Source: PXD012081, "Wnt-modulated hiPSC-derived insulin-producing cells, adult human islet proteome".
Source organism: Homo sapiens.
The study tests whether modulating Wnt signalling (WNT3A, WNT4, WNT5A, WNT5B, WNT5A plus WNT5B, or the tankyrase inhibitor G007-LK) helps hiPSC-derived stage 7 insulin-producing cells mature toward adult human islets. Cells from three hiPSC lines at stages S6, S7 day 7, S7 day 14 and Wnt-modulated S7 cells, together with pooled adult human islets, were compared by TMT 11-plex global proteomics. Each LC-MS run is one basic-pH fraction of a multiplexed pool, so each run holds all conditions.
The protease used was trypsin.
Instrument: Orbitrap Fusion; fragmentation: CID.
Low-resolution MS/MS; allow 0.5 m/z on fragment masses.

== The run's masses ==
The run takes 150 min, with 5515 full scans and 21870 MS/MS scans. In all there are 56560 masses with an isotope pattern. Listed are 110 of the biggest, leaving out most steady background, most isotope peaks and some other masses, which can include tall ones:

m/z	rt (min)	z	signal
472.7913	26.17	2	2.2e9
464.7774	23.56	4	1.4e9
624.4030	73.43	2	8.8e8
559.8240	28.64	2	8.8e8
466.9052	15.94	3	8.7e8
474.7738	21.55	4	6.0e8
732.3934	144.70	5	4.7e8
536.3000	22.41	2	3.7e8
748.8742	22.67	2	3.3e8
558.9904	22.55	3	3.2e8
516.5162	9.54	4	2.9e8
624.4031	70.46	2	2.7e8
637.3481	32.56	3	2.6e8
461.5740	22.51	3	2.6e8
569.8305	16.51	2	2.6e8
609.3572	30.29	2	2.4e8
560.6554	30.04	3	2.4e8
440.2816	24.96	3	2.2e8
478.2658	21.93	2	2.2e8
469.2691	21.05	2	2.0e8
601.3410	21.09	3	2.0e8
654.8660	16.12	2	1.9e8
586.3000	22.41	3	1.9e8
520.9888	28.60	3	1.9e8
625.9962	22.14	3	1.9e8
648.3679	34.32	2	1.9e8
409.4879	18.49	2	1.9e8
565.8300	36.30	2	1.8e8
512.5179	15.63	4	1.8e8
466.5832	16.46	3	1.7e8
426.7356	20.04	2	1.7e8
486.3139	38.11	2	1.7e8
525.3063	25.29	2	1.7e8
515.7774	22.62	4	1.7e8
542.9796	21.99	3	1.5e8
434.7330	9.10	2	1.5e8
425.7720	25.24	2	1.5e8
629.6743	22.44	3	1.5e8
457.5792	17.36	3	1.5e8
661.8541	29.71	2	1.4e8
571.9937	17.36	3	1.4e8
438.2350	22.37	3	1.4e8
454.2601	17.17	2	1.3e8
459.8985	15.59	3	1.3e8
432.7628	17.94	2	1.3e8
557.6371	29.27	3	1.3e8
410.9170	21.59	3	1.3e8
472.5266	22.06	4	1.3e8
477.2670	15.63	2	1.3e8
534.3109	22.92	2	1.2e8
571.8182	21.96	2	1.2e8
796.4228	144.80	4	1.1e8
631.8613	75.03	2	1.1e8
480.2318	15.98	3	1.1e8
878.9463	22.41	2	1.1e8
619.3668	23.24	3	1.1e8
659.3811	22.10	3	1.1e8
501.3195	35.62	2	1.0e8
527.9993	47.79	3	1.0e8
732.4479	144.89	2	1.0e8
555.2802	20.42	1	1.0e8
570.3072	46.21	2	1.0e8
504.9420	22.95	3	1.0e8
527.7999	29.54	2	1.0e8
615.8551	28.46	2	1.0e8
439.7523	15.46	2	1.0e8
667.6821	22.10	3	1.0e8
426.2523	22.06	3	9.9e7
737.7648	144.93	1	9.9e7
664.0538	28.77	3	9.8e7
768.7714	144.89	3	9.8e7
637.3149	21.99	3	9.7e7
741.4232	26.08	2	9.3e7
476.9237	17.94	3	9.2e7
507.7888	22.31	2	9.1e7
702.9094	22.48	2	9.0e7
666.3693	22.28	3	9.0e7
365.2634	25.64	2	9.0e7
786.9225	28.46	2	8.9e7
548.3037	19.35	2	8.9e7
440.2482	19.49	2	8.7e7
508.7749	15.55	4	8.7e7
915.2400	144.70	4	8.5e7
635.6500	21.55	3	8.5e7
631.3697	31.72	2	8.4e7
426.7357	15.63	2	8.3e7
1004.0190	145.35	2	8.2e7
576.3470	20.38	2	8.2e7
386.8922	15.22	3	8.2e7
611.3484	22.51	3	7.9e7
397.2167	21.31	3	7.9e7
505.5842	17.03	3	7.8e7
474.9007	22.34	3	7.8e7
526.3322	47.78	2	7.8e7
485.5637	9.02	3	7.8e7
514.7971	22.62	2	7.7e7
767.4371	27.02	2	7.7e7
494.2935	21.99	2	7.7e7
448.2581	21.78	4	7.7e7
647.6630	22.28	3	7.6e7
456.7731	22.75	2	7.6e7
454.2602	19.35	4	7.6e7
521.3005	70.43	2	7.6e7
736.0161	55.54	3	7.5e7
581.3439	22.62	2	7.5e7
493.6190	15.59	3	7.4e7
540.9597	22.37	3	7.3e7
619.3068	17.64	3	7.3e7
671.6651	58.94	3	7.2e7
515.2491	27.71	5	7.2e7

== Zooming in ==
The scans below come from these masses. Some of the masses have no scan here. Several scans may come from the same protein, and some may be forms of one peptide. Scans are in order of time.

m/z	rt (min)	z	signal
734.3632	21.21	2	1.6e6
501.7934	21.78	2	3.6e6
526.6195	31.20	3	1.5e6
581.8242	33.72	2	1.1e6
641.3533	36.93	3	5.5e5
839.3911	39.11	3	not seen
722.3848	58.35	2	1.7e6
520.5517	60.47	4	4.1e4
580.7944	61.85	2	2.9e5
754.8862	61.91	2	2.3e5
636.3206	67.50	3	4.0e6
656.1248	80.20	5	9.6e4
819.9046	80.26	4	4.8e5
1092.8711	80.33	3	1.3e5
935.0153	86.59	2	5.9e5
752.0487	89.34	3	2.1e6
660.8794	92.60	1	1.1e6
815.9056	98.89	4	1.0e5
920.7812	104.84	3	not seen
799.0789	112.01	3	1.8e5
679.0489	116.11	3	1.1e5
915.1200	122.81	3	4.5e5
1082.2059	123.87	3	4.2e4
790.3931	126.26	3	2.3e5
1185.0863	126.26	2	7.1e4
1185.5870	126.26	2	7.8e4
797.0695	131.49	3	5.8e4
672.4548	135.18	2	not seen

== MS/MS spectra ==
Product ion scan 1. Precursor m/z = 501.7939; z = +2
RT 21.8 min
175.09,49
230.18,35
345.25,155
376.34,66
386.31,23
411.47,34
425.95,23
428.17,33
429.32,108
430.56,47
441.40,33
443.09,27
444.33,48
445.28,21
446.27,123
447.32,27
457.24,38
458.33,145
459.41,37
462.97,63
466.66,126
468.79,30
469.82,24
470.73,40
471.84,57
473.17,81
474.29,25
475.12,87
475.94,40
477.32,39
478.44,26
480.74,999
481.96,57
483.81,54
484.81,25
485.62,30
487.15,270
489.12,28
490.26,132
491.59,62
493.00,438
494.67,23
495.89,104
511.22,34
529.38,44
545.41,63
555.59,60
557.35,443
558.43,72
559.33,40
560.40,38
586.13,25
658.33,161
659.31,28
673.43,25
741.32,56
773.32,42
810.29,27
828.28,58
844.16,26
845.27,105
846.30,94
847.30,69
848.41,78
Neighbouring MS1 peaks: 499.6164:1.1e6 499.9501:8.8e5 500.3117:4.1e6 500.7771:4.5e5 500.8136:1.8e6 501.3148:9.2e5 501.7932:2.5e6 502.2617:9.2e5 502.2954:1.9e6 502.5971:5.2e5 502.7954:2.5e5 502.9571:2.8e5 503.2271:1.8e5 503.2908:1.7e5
Shortlist:
  [+229.1629]-DLVPSSR (50%)
  [+229.1629]-DIVPSSR (50%)
The I/L forms fit the peaks equally well.
Protein: Protein FAM234A (FAM234A, Q9H0X4) (or a close relative)
Fragments explained for the leading candidate: 175.09 y1 | 345.25 b1 | 429.32 y4-NH3 | 446.27 y4 | 447.32 y4 isotope | 458.33 b2 | 459.41 b2 isotope | 493.00 p-H2O++ | 529.38 a3 | 545.41 y5 | 557.35 b3 | 558.43 b3 isotope | 658.33 y6 | 659.31 y6 isotope

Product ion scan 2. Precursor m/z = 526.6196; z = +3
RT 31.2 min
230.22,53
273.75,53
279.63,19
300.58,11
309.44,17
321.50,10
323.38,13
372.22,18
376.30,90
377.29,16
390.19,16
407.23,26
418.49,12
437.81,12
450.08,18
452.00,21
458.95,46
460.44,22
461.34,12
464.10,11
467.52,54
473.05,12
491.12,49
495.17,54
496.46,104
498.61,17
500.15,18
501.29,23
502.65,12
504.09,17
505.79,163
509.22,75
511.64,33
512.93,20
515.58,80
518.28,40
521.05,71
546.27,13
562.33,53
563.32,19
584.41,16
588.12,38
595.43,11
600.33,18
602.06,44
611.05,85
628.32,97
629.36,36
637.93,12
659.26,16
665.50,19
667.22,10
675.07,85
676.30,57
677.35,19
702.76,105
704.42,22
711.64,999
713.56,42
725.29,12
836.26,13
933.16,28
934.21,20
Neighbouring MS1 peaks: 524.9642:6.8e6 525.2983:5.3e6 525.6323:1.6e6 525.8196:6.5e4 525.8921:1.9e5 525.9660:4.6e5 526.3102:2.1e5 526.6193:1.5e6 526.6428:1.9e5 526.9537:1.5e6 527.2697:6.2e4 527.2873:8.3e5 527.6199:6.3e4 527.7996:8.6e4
Shortlist:
  [+229.1629]-C[+57.0215]RVPC[+57.0215]NWK[+229.1629] (99%)
Protein: Midkine (MDK, P21741)
Peaks accounted for: 273.75 b2++ | 376.30 y1 | 377.29 y1 isotope | 452.00 b5++ | 467.52 y5++ | 518.28 a2 | 562.33 y2 | 563.32 y2 isotope | 602.06 b7++ | 628.32 b3-NH3 | 629.36 b3-NH3 isotope

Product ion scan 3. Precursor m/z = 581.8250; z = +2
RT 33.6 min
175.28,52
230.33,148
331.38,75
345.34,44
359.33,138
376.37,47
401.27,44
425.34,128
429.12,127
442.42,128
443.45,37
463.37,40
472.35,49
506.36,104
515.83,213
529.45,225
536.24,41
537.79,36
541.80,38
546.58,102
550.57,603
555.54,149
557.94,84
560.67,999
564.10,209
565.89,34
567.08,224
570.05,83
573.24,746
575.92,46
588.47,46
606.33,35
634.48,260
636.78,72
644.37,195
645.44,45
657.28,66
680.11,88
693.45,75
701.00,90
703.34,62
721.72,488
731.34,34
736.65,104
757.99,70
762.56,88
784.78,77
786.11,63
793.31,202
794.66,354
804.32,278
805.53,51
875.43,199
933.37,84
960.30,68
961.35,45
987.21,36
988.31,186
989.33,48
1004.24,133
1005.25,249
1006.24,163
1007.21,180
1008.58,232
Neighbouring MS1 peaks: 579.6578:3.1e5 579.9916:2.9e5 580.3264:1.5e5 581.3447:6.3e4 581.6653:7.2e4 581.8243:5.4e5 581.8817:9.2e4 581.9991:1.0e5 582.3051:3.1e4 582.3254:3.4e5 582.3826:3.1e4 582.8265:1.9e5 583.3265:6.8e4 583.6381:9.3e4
Shortlist:
  [+229.1629]-EFQSPGLR (99%)
Protein: Small integral membrane protein 8 (SMIM8, Q96KF7)
Peaks accounted for: 175.28 y1 | 331.38 a1 | 345.34 y3 | 359.33 b1 | 425.34 y4-NH3 | 442.42 y4 | 443.45 y4 isotope | 506.36 b2 | 529.45 y5 | 573.24 p-H2O++ | 606.33 a3 | 634.48 b3 | 693.45 a4 | 703.34 b4-H2O | 721.72 b4 | 804.32 y7 | 875.43 b6

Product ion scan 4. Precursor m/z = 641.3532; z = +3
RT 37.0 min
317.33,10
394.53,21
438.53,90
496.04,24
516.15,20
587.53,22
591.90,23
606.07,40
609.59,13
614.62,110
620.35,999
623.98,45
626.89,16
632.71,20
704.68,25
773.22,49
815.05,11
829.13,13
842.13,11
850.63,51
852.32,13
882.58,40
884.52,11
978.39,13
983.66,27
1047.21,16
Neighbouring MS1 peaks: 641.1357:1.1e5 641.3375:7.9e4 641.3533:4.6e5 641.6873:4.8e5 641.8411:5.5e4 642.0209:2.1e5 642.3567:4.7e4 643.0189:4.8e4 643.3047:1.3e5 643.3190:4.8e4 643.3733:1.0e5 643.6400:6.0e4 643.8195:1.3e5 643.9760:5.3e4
Shortlist:
  [+229.1629]-AQM[+15.9949]VQEDLEK[+229.1629]TR (90%)
Protein: Moesin (MSN, P26038)
Peaks accounted for: 438.53 y5++ | 496.04 y6++

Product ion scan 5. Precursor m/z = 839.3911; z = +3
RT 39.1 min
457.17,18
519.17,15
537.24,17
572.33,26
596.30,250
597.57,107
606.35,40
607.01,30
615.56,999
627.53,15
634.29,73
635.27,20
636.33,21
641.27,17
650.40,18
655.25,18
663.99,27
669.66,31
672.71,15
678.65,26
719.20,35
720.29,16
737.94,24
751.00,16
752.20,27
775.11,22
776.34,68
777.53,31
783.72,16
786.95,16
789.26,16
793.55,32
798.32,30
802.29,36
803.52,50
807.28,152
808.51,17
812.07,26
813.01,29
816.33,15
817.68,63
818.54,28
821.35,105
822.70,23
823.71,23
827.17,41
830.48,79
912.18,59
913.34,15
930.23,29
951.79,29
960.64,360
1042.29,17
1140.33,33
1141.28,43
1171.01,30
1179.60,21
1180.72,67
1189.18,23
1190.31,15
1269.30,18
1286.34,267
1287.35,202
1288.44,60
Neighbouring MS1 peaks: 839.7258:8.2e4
Shortlist:
  [+229.1629]-GGGGNFGPGP[+15.9949]GSNFRGGSDGYGSGR (35%)
  something unlisted (65%)
Protein: Heterogeneous nuclear ribonucleoproteins A2/B1 (HNRNPA2B1, P22626), if the peptide is right
Peaks accounted for: 572.33 b5 | 596.30 y6 | 719.20 b6 | 720.29 b6 isotope | 776.34 b7 | 777.53 b7 isotope | 798.32 y8 | 960.64 b19++

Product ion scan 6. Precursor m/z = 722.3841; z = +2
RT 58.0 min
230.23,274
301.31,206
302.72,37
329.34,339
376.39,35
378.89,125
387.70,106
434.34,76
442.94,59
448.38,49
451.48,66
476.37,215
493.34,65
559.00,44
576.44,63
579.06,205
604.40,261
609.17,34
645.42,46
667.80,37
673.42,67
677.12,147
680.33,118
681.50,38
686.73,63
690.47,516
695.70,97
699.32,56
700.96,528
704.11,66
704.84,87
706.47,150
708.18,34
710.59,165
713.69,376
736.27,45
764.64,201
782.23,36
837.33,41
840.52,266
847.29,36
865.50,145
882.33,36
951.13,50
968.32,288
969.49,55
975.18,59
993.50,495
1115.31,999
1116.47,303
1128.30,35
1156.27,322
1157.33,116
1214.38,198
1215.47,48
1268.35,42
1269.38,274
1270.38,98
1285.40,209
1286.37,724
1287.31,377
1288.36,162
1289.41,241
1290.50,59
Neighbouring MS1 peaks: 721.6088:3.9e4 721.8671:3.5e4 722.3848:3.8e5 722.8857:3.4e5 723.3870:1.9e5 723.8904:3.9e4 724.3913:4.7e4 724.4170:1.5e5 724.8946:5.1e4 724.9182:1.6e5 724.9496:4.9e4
Shortlist:
  [+229.1629]-VFQC[+57.0215]TQYIR (99%)
Protein: Tyrosine 3-monooxygenase (TH, P07101)
Peaks accounted for: 301.31 a1 | 329.34 b1 | 434.34 y3-NH3 | 448.38 a2 | 451.48 y3 | 476.37 b2 | 576.44 a3 | 604.40 b3 | 680.33 y5 | 681.50 y5 isotope | 713.69 p-H2O++ | 764.64 b4 | 840.52 y6 | 847.29 b5-H2O | 865.50 b5 | 968.32 y7 | 969.49 y7 isotope | 993.50 b6 | 1115.31 y8 | 1116.47 y8 isotope | 1156.27 b7 | 1157.33 b7 isotope

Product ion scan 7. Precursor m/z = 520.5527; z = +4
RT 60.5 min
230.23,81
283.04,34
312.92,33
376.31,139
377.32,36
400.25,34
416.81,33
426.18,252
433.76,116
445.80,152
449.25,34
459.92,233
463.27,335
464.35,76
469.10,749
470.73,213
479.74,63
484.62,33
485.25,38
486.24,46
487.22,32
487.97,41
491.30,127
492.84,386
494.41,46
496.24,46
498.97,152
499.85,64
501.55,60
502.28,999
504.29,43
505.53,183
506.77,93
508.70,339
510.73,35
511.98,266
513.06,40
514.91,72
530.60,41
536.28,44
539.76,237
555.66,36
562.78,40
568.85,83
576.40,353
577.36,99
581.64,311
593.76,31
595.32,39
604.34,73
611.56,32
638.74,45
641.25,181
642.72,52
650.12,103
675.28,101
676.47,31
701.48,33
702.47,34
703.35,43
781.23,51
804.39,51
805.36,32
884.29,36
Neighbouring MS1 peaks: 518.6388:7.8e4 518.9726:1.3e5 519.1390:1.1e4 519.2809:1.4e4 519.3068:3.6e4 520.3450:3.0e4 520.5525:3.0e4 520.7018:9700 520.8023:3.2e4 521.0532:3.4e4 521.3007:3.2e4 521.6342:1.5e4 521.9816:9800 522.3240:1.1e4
Shortlist:
  [+229.1629]-YDSWHK[+229.1629]EVLSK[+229.1629] (99%)
Protein: Cytoplasmic dynein 1 heavy chain 1 (DYNC1H1, Q14204)
Peaks accounted for: 376.31 y1 | 377.32 y1 isotope | 426.18 b6+++ | 433.76 y7+++ | 459.92 b5++ | 463.27 y2 | 464.35 y2 isotope | 469.10 b7+++ | 502.28 b8+++ | 539.76 b9+++ | 568.85 b10+++ | 576.40 y3 | 577.36 y3 isotope | 581.64 y6++ | 595.32 b3 | 650.12 y7++

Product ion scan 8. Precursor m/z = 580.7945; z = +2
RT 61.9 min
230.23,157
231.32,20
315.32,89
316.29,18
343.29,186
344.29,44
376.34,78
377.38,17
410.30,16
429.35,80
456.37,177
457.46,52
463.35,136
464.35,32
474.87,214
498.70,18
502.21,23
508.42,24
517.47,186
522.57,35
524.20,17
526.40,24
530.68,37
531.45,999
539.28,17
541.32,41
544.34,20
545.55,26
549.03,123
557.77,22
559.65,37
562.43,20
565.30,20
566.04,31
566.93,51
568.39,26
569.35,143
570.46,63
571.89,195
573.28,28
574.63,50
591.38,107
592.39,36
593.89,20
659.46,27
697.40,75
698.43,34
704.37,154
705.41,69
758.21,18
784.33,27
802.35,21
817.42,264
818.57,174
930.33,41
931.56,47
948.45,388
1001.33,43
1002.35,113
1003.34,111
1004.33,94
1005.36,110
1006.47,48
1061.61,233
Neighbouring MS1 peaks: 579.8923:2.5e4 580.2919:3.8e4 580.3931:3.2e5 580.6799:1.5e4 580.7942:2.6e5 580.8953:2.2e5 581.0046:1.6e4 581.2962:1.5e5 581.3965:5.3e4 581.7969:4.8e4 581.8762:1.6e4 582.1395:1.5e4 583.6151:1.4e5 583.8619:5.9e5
Shortlist: none found

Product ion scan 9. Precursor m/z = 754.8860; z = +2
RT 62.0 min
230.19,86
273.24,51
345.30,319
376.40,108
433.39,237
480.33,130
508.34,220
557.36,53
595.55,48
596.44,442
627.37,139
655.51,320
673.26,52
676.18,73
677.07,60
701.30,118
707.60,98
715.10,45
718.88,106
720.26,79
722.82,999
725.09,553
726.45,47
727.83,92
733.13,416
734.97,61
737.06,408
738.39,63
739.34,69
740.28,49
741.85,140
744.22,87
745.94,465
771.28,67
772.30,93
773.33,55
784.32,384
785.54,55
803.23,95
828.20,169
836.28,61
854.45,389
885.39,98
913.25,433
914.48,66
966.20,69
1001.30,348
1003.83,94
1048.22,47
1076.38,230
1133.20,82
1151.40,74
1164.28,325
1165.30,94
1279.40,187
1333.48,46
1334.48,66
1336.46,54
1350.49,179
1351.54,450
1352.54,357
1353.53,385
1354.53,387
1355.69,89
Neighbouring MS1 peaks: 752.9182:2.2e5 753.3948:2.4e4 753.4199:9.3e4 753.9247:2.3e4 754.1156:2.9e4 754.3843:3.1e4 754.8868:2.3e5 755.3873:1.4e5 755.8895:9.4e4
Shortlist:
  [+229.1629]-DYFEEYGK[+229.1629] (99%)
Protein: Heterogeneous nuclear ribonucleoproteins A2/B1 (HNRNPA2B1, P22626)
Peaks accounted for: 345.30 b1 | 376.40 y1 | 433.39 y2 | 480.33 a2 | 508.34 b2 | 596.44 y3 | 627.37 a3 | 655.51 b3 | 725.09 y4 | 745.94 p-H2O++ | 784.32 b4 | 836.28 y5-H2O | 854.45 y5 | 885.39 a5 | 913.25 b5 | 1001.30 y6 | 1076.38 b6 | 1164.28 y7 | 1165.30 y7 isotope

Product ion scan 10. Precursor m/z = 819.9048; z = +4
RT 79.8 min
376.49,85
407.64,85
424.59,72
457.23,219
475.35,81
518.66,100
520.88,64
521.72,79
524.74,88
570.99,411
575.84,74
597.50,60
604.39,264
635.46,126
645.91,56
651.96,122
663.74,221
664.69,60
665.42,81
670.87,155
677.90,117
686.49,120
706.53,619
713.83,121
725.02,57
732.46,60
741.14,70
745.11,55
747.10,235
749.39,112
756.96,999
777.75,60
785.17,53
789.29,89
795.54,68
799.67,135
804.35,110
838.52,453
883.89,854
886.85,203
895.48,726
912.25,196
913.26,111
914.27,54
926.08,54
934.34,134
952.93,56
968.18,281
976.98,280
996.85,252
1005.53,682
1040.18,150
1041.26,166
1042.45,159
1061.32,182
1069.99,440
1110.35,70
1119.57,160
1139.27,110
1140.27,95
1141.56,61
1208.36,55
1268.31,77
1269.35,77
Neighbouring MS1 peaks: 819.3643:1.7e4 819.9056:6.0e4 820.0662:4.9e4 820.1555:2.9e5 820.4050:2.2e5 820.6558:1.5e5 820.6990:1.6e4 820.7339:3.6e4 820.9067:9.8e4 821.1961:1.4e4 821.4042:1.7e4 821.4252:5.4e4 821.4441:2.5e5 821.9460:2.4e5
Shortlist:
  [+229.1629]-FM[+15.9949]C[+57.0215]EVQVEGYNYTGM[+15.9949]GNSTNK[+229.1629]K[+229.1629] (90%)
Protein: ATP-dependent RNA helicase A (DHX9, Q08211)
Peaks accounted for: 376.49 y1 | 424.59 y3++ | 518.66 y5++ | 789.29 y17+++ | 883.89 b12++ | 912.25 b5 | 913.26 b5 isotope | 934.34 b13++ | 976.98 y13++ | 1069.99 y15++ | 1119.57 y16++

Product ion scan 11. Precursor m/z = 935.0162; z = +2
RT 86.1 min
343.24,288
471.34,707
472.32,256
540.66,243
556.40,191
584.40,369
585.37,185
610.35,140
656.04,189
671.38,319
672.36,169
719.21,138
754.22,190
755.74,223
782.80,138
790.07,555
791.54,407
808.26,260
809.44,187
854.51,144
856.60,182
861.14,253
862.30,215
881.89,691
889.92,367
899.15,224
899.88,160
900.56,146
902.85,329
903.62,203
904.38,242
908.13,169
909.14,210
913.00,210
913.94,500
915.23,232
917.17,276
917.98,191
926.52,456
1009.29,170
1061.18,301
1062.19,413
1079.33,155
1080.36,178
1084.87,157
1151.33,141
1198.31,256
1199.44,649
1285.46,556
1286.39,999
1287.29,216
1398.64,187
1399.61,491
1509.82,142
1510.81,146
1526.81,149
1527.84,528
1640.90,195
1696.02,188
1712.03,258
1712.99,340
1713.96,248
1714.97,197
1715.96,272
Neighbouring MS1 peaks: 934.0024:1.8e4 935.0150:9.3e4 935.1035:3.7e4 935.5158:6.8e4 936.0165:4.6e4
Shortlist:
  [+229.1629]-LQISHEAAAC[+57.0215]ITGLR (99%)
Protein: ATP-dependent RNA helicase A (DHX9, Q08211)
Peaks accounted for: 343.24 b1 | 471.34 b2 | 472.32 b2 isotope | 556.40 a3 | 584.40 b3 | 585.37 b3 isotope | 671.38 b4 | 672.36 b4 isotope | 719.21 y6 | 790.07 y7 | 808.26 b5 | 861.14 y8 | 915.23 y9-NH3 | 1061.18 y10 | 1079.33 b8 | 1198.31 y11 | 1285.46 y12 | 1398.64 y13 | 1526.81 y14

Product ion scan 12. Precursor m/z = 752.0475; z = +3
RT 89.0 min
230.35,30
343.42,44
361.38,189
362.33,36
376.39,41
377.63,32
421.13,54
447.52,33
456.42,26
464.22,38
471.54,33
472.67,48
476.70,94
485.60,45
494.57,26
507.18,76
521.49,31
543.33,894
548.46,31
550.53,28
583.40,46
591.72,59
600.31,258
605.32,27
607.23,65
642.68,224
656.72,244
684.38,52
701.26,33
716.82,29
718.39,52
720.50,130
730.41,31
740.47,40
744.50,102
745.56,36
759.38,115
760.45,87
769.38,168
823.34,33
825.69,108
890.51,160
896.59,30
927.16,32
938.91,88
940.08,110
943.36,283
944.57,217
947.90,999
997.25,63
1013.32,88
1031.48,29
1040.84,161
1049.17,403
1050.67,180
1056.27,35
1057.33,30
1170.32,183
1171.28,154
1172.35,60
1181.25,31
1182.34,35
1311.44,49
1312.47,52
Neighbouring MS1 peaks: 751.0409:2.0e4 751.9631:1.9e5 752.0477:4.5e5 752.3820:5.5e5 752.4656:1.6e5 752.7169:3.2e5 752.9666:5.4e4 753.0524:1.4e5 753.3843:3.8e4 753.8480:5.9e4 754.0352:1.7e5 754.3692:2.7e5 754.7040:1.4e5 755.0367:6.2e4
Shortlist:
  [+229.1629]-FSGYREDNIPQLEDVSR (99%)
Protein: Tyrosine 3-monooxygenase (TH, P07101)
Peaks accounted for: 361.38 y3 | 362.33 y3 isotope | 464.22 b2 | 521.49 b3 | 605.32 y5 | 656.72 b9++ | 684.38 b4 | 718.39 y6 | 769.38 b11++ | 825.69 b12++ | 943.36 y8 | 947.90 b14++ | 997.25 b15++ | 1040.84 b16++

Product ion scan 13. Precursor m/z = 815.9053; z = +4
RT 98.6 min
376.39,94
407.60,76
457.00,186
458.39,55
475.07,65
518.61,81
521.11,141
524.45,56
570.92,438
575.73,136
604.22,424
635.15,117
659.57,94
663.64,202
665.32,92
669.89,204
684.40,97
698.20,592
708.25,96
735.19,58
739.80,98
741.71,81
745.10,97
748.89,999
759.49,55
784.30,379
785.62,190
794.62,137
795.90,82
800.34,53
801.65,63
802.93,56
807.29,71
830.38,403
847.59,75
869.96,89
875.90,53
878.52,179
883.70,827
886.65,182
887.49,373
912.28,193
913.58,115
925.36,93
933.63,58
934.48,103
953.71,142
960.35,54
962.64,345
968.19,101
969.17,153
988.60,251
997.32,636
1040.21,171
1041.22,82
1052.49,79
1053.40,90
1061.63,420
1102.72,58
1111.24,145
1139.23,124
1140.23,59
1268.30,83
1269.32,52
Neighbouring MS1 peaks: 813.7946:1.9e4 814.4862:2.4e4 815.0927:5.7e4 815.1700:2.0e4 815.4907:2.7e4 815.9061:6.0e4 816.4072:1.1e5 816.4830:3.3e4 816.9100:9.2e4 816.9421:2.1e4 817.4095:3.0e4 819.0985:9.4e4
Relative to scan 10, the neutral mass is about 16.00 Da lighter. Recurring here: scan 10's b5, b12++, y1 and y5++. Shifted by that mass, divided by the ion's charge: that scan's y15++ to 1061.63, y16++ to 1111.24.
Shortlist:
  [+229.1629]-FM[+15.9949]C[+57.0215]EVQVEGYNYTGMGNSTNK[+229.1629]K[+229.1629] (99%)
Protein: ATP-dependent RNA helicase A (DHX9, Q08211)
Peaks accounted for: 376.39 y1 | 475.07 y4++ | 518.61 y5++ | 524.45 b2 | 604.22 y7++ | 665.32 y14+++ | 684.40 b3 | 698.20 y9++ | 708.25 y15+++ | 748.89 y10++ | 830.38 y11++ | 847.59 y3 | 883.70 b12++ | 912.28 b5 | 953.71 b14-H2O++ | 962.64 b14++ | 997.32 y14++ | 1052.49 y15-H2O++ | 1061.63 y15++ | 1111.24 y16++

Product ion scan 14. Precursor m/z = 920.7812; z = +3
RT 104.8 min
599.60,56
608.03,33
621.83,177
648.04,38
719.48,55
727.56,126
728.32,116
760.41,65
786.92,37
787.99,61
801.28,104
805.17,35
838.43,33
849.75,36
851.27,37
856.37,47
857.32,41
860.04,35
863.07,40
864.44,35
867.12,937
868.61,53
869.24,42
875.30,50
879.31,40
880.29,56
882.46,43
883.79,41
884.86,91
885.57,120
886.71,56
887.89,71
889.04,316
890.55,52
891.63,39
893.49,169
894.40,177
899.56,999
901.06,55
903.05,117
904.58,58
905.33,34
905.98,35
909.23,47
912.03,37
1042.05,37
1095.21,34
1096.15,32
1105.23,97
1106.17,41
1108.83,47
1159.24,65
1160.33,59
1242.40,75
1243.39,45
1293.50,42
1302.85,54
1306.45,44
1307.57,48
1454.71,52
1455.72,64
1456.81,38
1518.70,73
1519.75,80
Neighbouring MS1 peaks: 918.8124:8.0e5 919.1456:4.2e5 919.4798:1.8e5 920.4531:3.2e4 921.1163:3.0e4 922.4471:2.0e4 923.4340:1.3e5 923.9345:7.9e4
Shortlist:
  [+229.1629]-NVAQYNAN[+0.9840]HPDFPM[+15.9949]QIEQLER (20%)
  [+229.1629]-NVAQYN[+0.9840]ANHPDFPM[+15.9949]QIEQLER (15%)
  [+229.1629]-N[+0.9840]VAQYNANHPDFPM[+15.9949]QIEQLER (10%)
  something unlisted (55%)
The fragments leave the site open.
Protein: Cytoplasmic dynein 1 heavy chain 1 (DYNC1H1, Q14204), if the peptide is right
Fragments explained for the leading candidate: 621.83 b9++ | 727.56 b11++ | 801.28 b12++ | 805.17 b5 | 849.75 b13++ | 885.57 y14++ | 1105.23 b8 | 1106.17 b8 isotope | 1242.40 b9 | 1243.39 b9 isotope | 1293.50 b20++ | 1306.45 y10

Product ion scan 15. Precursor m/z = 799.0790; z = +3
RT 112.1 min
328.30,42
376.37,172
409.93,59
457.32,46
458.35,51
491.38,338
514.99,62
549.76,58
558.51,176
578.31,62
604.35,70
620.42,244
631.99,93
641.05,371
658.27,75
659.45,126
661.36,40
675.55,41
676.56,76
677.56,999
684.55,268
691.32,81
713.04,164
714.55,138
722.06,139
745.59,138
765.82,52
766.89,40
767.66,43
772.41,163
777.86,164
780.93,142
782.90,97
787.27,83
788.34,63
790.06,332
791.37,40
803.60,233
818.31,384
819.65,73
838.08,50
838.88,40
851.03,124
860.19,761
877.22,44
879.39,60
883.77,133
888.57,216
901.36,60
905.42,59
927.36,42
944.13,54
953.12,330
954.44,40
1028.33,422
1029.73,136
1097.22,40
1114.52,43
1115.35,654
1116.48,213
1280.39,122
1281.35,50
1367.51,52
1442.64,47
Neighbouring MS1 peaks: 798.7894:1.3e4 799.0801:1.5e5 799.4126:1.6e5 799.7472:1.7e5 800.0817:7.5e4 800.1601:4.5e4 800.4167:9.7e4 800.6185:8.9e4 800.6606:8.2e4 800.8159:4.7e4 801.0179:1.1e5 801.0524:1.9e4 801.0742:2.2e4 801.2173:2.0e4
Shortlist:
  [+229.1629]-VQSNC[+57.0215]PLSPTEYLGEDK[+229.1629] (99%)
Protein: von Willebrand factor A domain-containing protein 5A (VWA5A, O00534)
Peaks accounted for: 376.37 y1 | 457.32 b2 | 491.38 y2 | 558.51 b8++ | 620.42 y3 | 631.99 y9-H2O++ | 641.05 y9++ | 658.27 b4 | 677.56 y4 | 684.55 y10++ | 713.04 b11-H2O++ | 722.06 b11++ | 772.41 y5-H2O | 803.60 b12++ | 818.31 b5 | 851.03 b13-H2O++ | 860.19 b13++ | 879.39 b14-H2O++ | 888.57 b14++ | 953.12 b15++ | 1028.33 b7 | 1115.35 b8 | 1116.48 b8 isotope | 1280.39 y9 | 1281.35 y9 isotope | 1367.51 y10 | 1442.64 b11

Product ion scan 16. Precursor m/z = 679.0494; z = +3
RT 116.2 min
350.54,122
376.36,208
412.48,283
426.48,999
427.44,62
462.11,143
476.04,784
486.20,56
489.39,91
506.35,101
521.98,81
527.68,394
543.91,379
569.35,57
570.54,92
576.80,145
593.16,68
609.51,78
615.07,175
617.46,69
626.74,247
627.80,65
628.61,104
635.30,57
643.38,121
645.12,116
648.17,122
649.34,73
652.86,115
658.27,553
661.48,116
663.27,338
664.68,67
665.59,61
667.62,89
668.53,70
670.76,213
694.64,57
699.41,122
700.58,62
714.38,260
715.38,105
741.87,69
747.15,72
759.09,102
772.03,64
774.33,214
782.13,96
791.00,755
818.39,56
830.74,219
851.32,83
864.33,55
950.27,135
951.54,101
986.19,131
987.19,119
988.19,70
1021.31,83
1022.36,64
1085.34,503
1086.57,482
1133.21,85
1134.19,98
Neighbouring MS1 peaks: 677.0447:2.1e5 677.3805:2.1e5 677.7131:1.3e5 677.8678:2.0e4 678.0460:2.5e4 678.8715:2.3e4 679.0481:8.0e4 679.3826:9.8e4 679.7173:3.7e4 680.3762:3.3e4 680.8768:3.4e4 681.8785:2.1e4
Shortlist:
  [+229.1629]-DLGQAHVPGLAVGM[+15.9949]GLVR (90%)
Protein: Voltage-dependent calcium channel gamma-like subunit (TMEM37, Q8WXS4)
Peaks accounted for: 426.48 b6++ | 476.04 b7++ | 609.51 b10++ | 643.38 b4 | 645.12 b11++ | 648.17 y6 | 661.48 y13++ | 747.15 y7 | 818.39 y8 | 851.32 b6 | 950.27 b7 | 1085.34 y11

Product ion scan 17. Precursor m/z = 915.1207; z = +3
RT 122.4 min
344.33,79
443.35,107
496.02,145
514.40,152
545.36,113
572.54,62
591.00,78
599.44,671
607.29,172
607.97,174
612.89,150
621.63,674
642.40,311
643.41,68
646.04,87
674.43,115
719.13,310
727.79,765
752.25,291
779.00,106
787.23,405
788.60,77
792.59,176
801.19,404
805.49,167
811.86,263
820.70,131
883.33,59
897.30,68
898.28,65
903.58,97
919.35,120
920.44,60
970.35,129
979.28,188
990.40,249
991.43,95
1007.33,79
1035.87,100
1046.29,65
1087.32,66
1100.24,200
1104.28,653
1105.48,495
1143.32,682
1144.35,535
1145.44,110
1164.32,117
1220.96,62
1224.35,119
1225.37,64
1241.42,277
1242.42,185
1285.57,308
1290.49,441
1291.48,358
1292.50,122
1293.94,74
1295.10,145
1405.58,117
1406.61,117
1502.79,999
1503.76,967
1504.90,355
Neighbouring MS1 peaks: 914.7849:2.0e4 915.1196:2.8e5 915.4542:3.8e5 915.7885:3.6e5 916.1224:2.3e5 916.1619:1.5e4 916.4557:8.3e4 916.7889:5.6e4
Shortlist:
  [+229.1629]-NVAQYNANHPDFPMQIEQLER (99%)
Protein: Cytoplasmic dynein 1 heavy chain 1 (DYNC1H1, Q14204)
Peaks accounted for: 443.35 b2 | 496.02 b3-H2O or b7++ | 545.36 y4 | 621.63 b9++ | 642.40 b4 | 643.41 b4 isotope | 646.04 y10++ | 674.43 y5 | 727.79 b11++ | 752.25 y12++ | 787.23 y6 | 801.19 b12++ | 805.49 b5 | 820.70 y13++ | 897.30 y7-H2O | 919.35 b6 | 920.44 b6 isotope | 979.28 b15++ | 990.40 b7 | 991.43 b7 isotope | 1035.87 b16++ | 1046.29 y8 | 1087.32 b8-NH3 | 1100.24 b17++ | 1104.28 b8 | 1105.48 b8 isotope | 1143.32 y9 | 1144.35 y9 isotope | 1164.32 b18++ | 1220.96 b19++ | 1224.35 b9-NH3 | 1225.37 b9-NH3 isotope | 1241.42 b9 | 1242.42 b9 isotope | 1285.57 b20++ | 1290.49 y10 | 1291.48 y10 isotope | 1405.58 y11 | 1406.61 y11 isotope | 1502.79 y12 | 1503.76 y12 isotope

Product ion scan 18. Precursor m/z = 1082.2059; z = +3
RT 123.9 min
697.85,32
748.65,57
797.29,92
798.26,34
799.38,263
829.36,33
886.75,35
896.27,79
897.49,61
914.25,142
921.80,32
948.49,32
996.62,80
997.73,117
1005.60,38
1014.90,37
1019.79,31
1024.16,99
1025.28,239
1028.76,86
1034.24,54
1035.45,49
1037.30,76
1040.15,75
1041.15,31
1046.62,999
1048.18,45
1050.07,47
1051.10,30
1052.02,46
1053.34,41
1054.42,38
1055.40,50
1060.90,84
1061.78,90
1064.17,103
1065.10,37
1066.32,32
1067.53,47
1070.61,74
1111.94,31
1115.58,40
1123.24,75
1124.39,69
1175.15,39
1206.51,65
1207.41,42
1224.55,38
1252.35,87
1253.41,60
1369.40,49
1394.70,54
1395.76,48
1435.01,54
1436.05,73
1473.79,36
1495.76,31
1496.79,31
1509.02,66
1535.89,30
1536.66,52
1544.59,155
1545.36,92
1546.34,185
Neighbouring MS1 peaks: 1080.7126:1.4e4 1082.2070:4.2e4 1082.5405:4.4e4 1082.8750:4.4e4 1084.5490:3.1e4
Shortlist:
  [+229.1629]-FMC[+57.0215]EVQVEGYNYTGMGNSTNK[+229.1629]K[+229.1629] (99%)
Protein: ATP-dependent RNA helicase A (DHX9, Q08211)
Peaks accounted for: 797.29 b4 | 798.26 b4 isotope | 886.75 y12++ | 896.27 b5 | 948.49 y4 | 996.62 y14++ | 1024.16 b6 | 1061.78 y15++ | 1123.24 b7 | 1175.15 y17++ | 1206.51 y7 | 1207.41 y7 isotope | 1252.35 b8 | 1253.41 b8 isotope | 1394.70 y9 | 1395.76 y9 isotope | 1495.76 y10 | 1496.79 y10 isotope

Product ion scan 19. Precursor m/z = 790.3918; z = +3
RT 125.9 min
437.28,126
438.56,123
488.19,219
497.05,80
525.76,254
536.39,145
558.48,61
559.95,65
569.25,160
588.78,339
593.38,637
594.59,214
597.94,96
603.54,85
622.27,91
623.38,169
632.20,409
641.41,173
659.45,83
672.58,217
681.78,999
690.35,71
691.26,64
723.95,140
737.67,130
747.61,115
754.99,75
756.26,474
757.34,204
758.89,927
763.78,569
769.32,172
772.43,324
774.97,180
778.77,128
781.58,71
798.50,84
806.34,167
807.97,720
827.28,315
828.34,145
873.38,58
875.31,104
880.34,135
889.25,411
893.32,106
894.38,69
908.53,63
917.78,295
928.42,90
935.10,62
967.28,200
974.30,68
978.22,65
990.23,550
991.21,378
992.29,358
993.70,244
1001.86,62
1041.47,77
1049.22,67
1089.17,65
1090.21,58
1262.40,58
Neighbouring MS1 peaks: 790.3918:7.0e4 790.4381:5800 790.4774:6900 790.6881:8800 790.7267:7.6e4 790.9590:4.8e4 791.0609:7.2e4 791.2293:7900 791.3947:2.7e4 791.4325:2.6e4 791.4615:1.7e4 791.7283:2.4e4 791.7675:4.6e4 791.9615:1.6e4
Shortlist:
  [+229.1629]-ISGATFSVGSGSVYAYGVM[+15.9949]DR (99%)
Protein: Proteasome subunit beta type-5 (PSMB5, P28074)
Peaks accounted for: 437.28 y3 | 536.39 y4 or y9-H2O++ | 558.48 b4 | 559.95 b10-H2O++ | 569.25 b10++ | 588.78 y10++ | 593.38 y5 | 659.45 b5 | 690.35 b13++ | 756.26 y6 | 757.34 y6 isotope | 798.50 b15-H2O++ | 806.34 b6 | 827.28 y7 | 828.34 y7 isotope | 875.31 b7-H2O | 889.25 b16++ | 893.32 b7 | 894.38 b7 isotope | 908.53 b17-H2O++ | 917.78 b17++ | 967.28 b18++ | 990.23 y8 | 991.21 y8 isotope

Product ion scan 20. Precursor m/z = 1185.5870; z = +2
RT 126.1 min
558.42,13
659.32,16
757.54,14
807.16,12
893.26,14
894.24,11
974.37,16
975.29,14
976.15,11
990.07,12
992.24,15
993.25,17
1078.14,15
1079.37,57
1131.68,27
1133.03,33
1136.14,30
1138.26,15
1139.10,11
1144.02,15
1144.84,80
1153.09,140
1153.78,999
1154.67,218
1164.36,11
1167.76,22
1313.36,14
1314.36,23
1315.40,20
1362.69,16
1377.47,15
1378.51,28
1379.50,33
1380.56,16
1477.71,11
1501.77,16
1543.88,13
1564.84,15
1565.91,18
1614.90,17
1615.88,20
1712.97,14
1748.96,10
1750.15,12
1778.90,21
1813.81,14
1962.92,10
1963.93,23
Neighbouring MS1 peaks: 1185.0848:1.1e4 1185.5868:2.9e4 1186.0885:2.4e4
Shortlist:
  [+229.1629]-ISGATFSVGSGSVYAYGVM[+15.9949]DR at M+1 (75%)
  something unlisted (25%)
Protein: Proteasome subunit beta type-5 (PSMB5, P28074), if the peptide is right
Peaks accounted for: 1379.50 b13 | 1380.56 b13 isotope

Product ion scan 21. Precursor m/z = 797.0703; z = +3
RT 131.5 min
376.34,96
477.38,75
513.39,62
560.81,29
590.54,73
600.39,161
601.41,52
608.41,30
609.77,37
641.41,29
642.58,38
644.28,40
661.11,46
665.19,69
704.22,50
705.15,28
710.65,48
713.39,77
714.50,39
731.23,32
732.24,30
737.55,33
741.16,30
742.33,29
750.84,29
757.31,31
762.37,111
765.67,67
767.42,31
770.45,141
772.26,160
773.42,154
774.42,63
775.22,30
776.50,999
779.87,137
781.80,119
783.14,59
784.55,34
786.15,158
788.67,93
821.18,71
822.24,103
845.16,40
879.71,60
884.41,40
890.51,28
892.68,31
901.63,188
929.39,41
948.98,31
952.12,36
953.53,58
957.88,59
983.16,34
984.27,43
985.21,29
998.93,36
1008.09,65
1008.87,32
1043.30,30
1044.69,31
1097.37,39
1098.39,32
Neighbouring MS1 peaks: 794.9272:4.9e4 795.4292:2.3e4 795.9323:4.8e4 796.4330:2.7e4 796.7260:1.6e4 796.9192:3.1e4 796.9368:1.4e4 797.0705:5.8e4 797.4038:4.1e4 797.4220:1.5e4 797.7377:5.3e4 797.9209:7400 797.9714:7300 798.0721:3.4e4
Shortlist:
  [+229.1629]-TFQM[+15.9949]DDYSLC[+57.0215]GLISHK[+229.1629] (90%)
Protein: von Willebrand factor A domain-containing protein 5A (VWA5A, O00534)
Peaks accounted for: 376.34 y1 | 513.39 y2 | 600.39 y3 | 601.41 y3 isotope | 713.39 y4 | 714.50 y4 isotope

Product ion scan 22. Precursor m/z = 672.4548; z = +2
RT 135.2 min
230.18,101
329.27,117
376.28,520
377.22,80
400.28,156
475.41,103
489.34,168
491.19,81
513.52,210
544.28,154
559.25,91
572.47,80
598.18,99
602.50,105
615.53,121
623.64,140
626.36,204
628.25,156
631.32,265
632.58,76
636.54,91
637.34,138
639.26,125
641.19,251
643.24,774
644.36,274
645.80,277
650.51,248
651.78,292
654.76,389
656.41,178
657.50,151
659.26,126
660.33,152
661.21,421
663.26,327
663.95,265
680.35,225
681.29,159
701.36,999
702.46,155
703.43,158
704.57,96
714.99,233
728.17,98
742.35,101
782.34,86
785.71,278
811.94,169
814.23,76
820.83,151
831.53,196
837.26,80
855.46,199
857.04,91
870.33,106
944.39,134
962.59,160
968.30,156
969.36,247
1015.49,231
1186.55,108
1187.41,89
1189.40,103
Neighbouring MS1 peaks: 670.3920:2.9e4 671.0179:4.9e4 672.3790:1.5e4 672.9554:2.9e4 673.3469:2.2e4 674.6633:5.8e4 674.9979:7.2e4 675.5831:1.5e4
Shortlist:
  [+229.1629]-VALQTLLK[+229.1629] (99%)
Protein: Actin-binding protein IPP (IPP, Q9Y573)
Peaks accounted for: 329.27 b1 | 376.28 y1 | 377.22 y1 isotope | 400.28 b2 | 489.34 y2 | 513.52 b3 | 602.50 y3 | 663.26 p-H2O++ | 703.43 y4 | 742.35 b5 | 831.53 y5 | 855.46 b6 | 1015.49 y7

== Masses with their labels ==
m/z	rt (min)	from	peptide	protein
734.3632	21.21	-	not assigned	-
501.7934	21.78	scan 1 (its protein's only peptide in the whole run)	[+229.1629]-DLVPSSR (I or L uncertain)	FAM234A (or a close relative) (rests on one peptide)
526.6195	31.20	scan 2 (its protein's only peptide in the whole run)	[+229.1629]-C[+57.0215]RVPC[+57.0215]NWK[+229.1629]	MDK (rests on one peptide)
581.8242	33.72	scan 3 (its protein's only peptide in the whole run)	[+229.1629]-EFQSPGLR	SMIM8 (rests on one peptide)
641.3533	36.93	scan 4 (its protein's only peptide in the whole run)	[+229.1629]-AQM[+15.9949]VQEDLEK[+229.1629]TR	MSN (rests on one peptide)
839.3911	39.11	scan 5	[+229.1629]-GGGGNFGPGP[+15.9949]GSNFRGGSDGYGSGR (only a guess)	HNRNPA2B1, if the peptide is right
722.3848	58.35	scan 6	[+229.1629]-VFQC[+57.0215]TQYIR	TH
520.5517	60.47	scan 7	[+229.1629]-YDSWHK[+229.1629]EVLSK[+229.1629]	DYNC1H1
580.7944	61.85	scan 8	not assigned	-
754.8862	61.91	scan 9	[+229.1629]-DYFEEYGK[+229.1629]	HNRNPA2B1
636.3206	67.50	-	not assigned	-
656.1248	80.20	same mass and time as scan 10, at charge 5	[+229.1629]-FM[+15.9949]C[+57.0215]EVQVEGYNYTGM[+15.9949]GNSTNK[+229.1629]K[+229.1629]	DHX9
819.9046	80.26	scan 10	[+229.1629]-FM[+15.9949]C[+57.0215]EVQVEGYNYTGM[+15.9949]GNSTNK[+229.1629]K[+229.1629]	DHX9
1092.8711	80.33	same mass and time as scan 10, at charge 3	[+229.1629]-FM[+15.9949]C[+57.0215]EVQVEGYNYTGM[+15.9949]GNSTNK[+229.1629]K[+229.1629]	DHX9
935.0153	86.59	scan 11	[+229.1629]-LQISHEAAAC[+57.0215]ITGLR	DHX9
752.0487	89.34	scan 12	[+229.1629]-FSGYREDNIPQLEDVSR	TH
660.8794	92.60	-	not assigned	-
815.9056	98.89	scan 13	[+229.1629]-FM[+15.9949]C[+57.0215]EVQVEGYNYTGMGNSTNK[+229.1629]K[+229.1629]	DHX9
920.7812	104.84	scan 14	[+229.1629]-NVAQYNAN[+0.9840]HPDFPM[+15.9949]QIEQLER (only a guess)	DYNC1H1, if the peptide is right
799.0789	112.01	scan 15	[+229.1629]-VQSNC[+57.0215]PLSPTEYLGEDK[+229.1629]	VWA5A
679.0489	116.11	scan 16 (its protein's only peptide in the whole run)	[+229.1629]-DLGQAHVPGLAVGM[+15.9949]GLVR	TMEM37 (rests on one peptide)
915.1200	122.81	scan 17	[+229.1629]-NVAQYNANHPDFPMQIEQLER	DYNC1H1
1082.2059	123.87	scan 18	[+229.1629]-FMC[+57.0215]EVQVEGYNYTGMGNSTNK[+229.1629]K[+229.1629]	DHX9
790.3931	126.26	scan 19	[+229.1629]-ISGATFSVGSGSVYAYGVM[+15.9949]DR	PSMB5
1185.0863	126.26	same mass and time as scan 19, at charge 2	[+229.1629]-ISGATFSVGSGSVYAYGVM[+15.9949]DR	PSMB5
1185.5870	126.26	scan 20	[+229.1629]-ISGATFSVGSGSVYAYGVM[+15.9949]DR at M+1 (uncertain)	PSMB5, if the peptide is right
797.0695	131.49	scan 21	[+229.1629]-TFQM[+15.9949]DDYSLC[+57.0215]GLISHK[+229.1629]	VWA5A
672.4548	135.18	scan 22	[+229.1629]-VALQTLLK[+229.1629]	IPP

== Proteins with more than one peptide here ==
- Scans 6 and 12: 2 peptides of Tyrosine 3-monooxygenase (TH, P07101). These scans cover residues 292-308 and 338-346 of its 528 residues.
- Scans 7 and 17: 2 peptides of Cytoplasmic dynein 1 heavy chain 1 (DYNC1H1, Q14204). These scans cover residues 1120-1130 and 2468-2488 of its 4646 residues. Scan 14 may belong here too.
- Scans 10, 11, 13 and 18: 2 peptides of ATP-dependent RNA helicase A (DHX9, Q08211). These scans cover residues 34-55 and 1090-1104 of its 1270 residues.
- Scans 15 and 21: 2 peptides of von Willebrand factor A domain-containing protein 5A (VWA5A, O00534). These scans cover residues 195-211 and 654-669 of its 786 residues.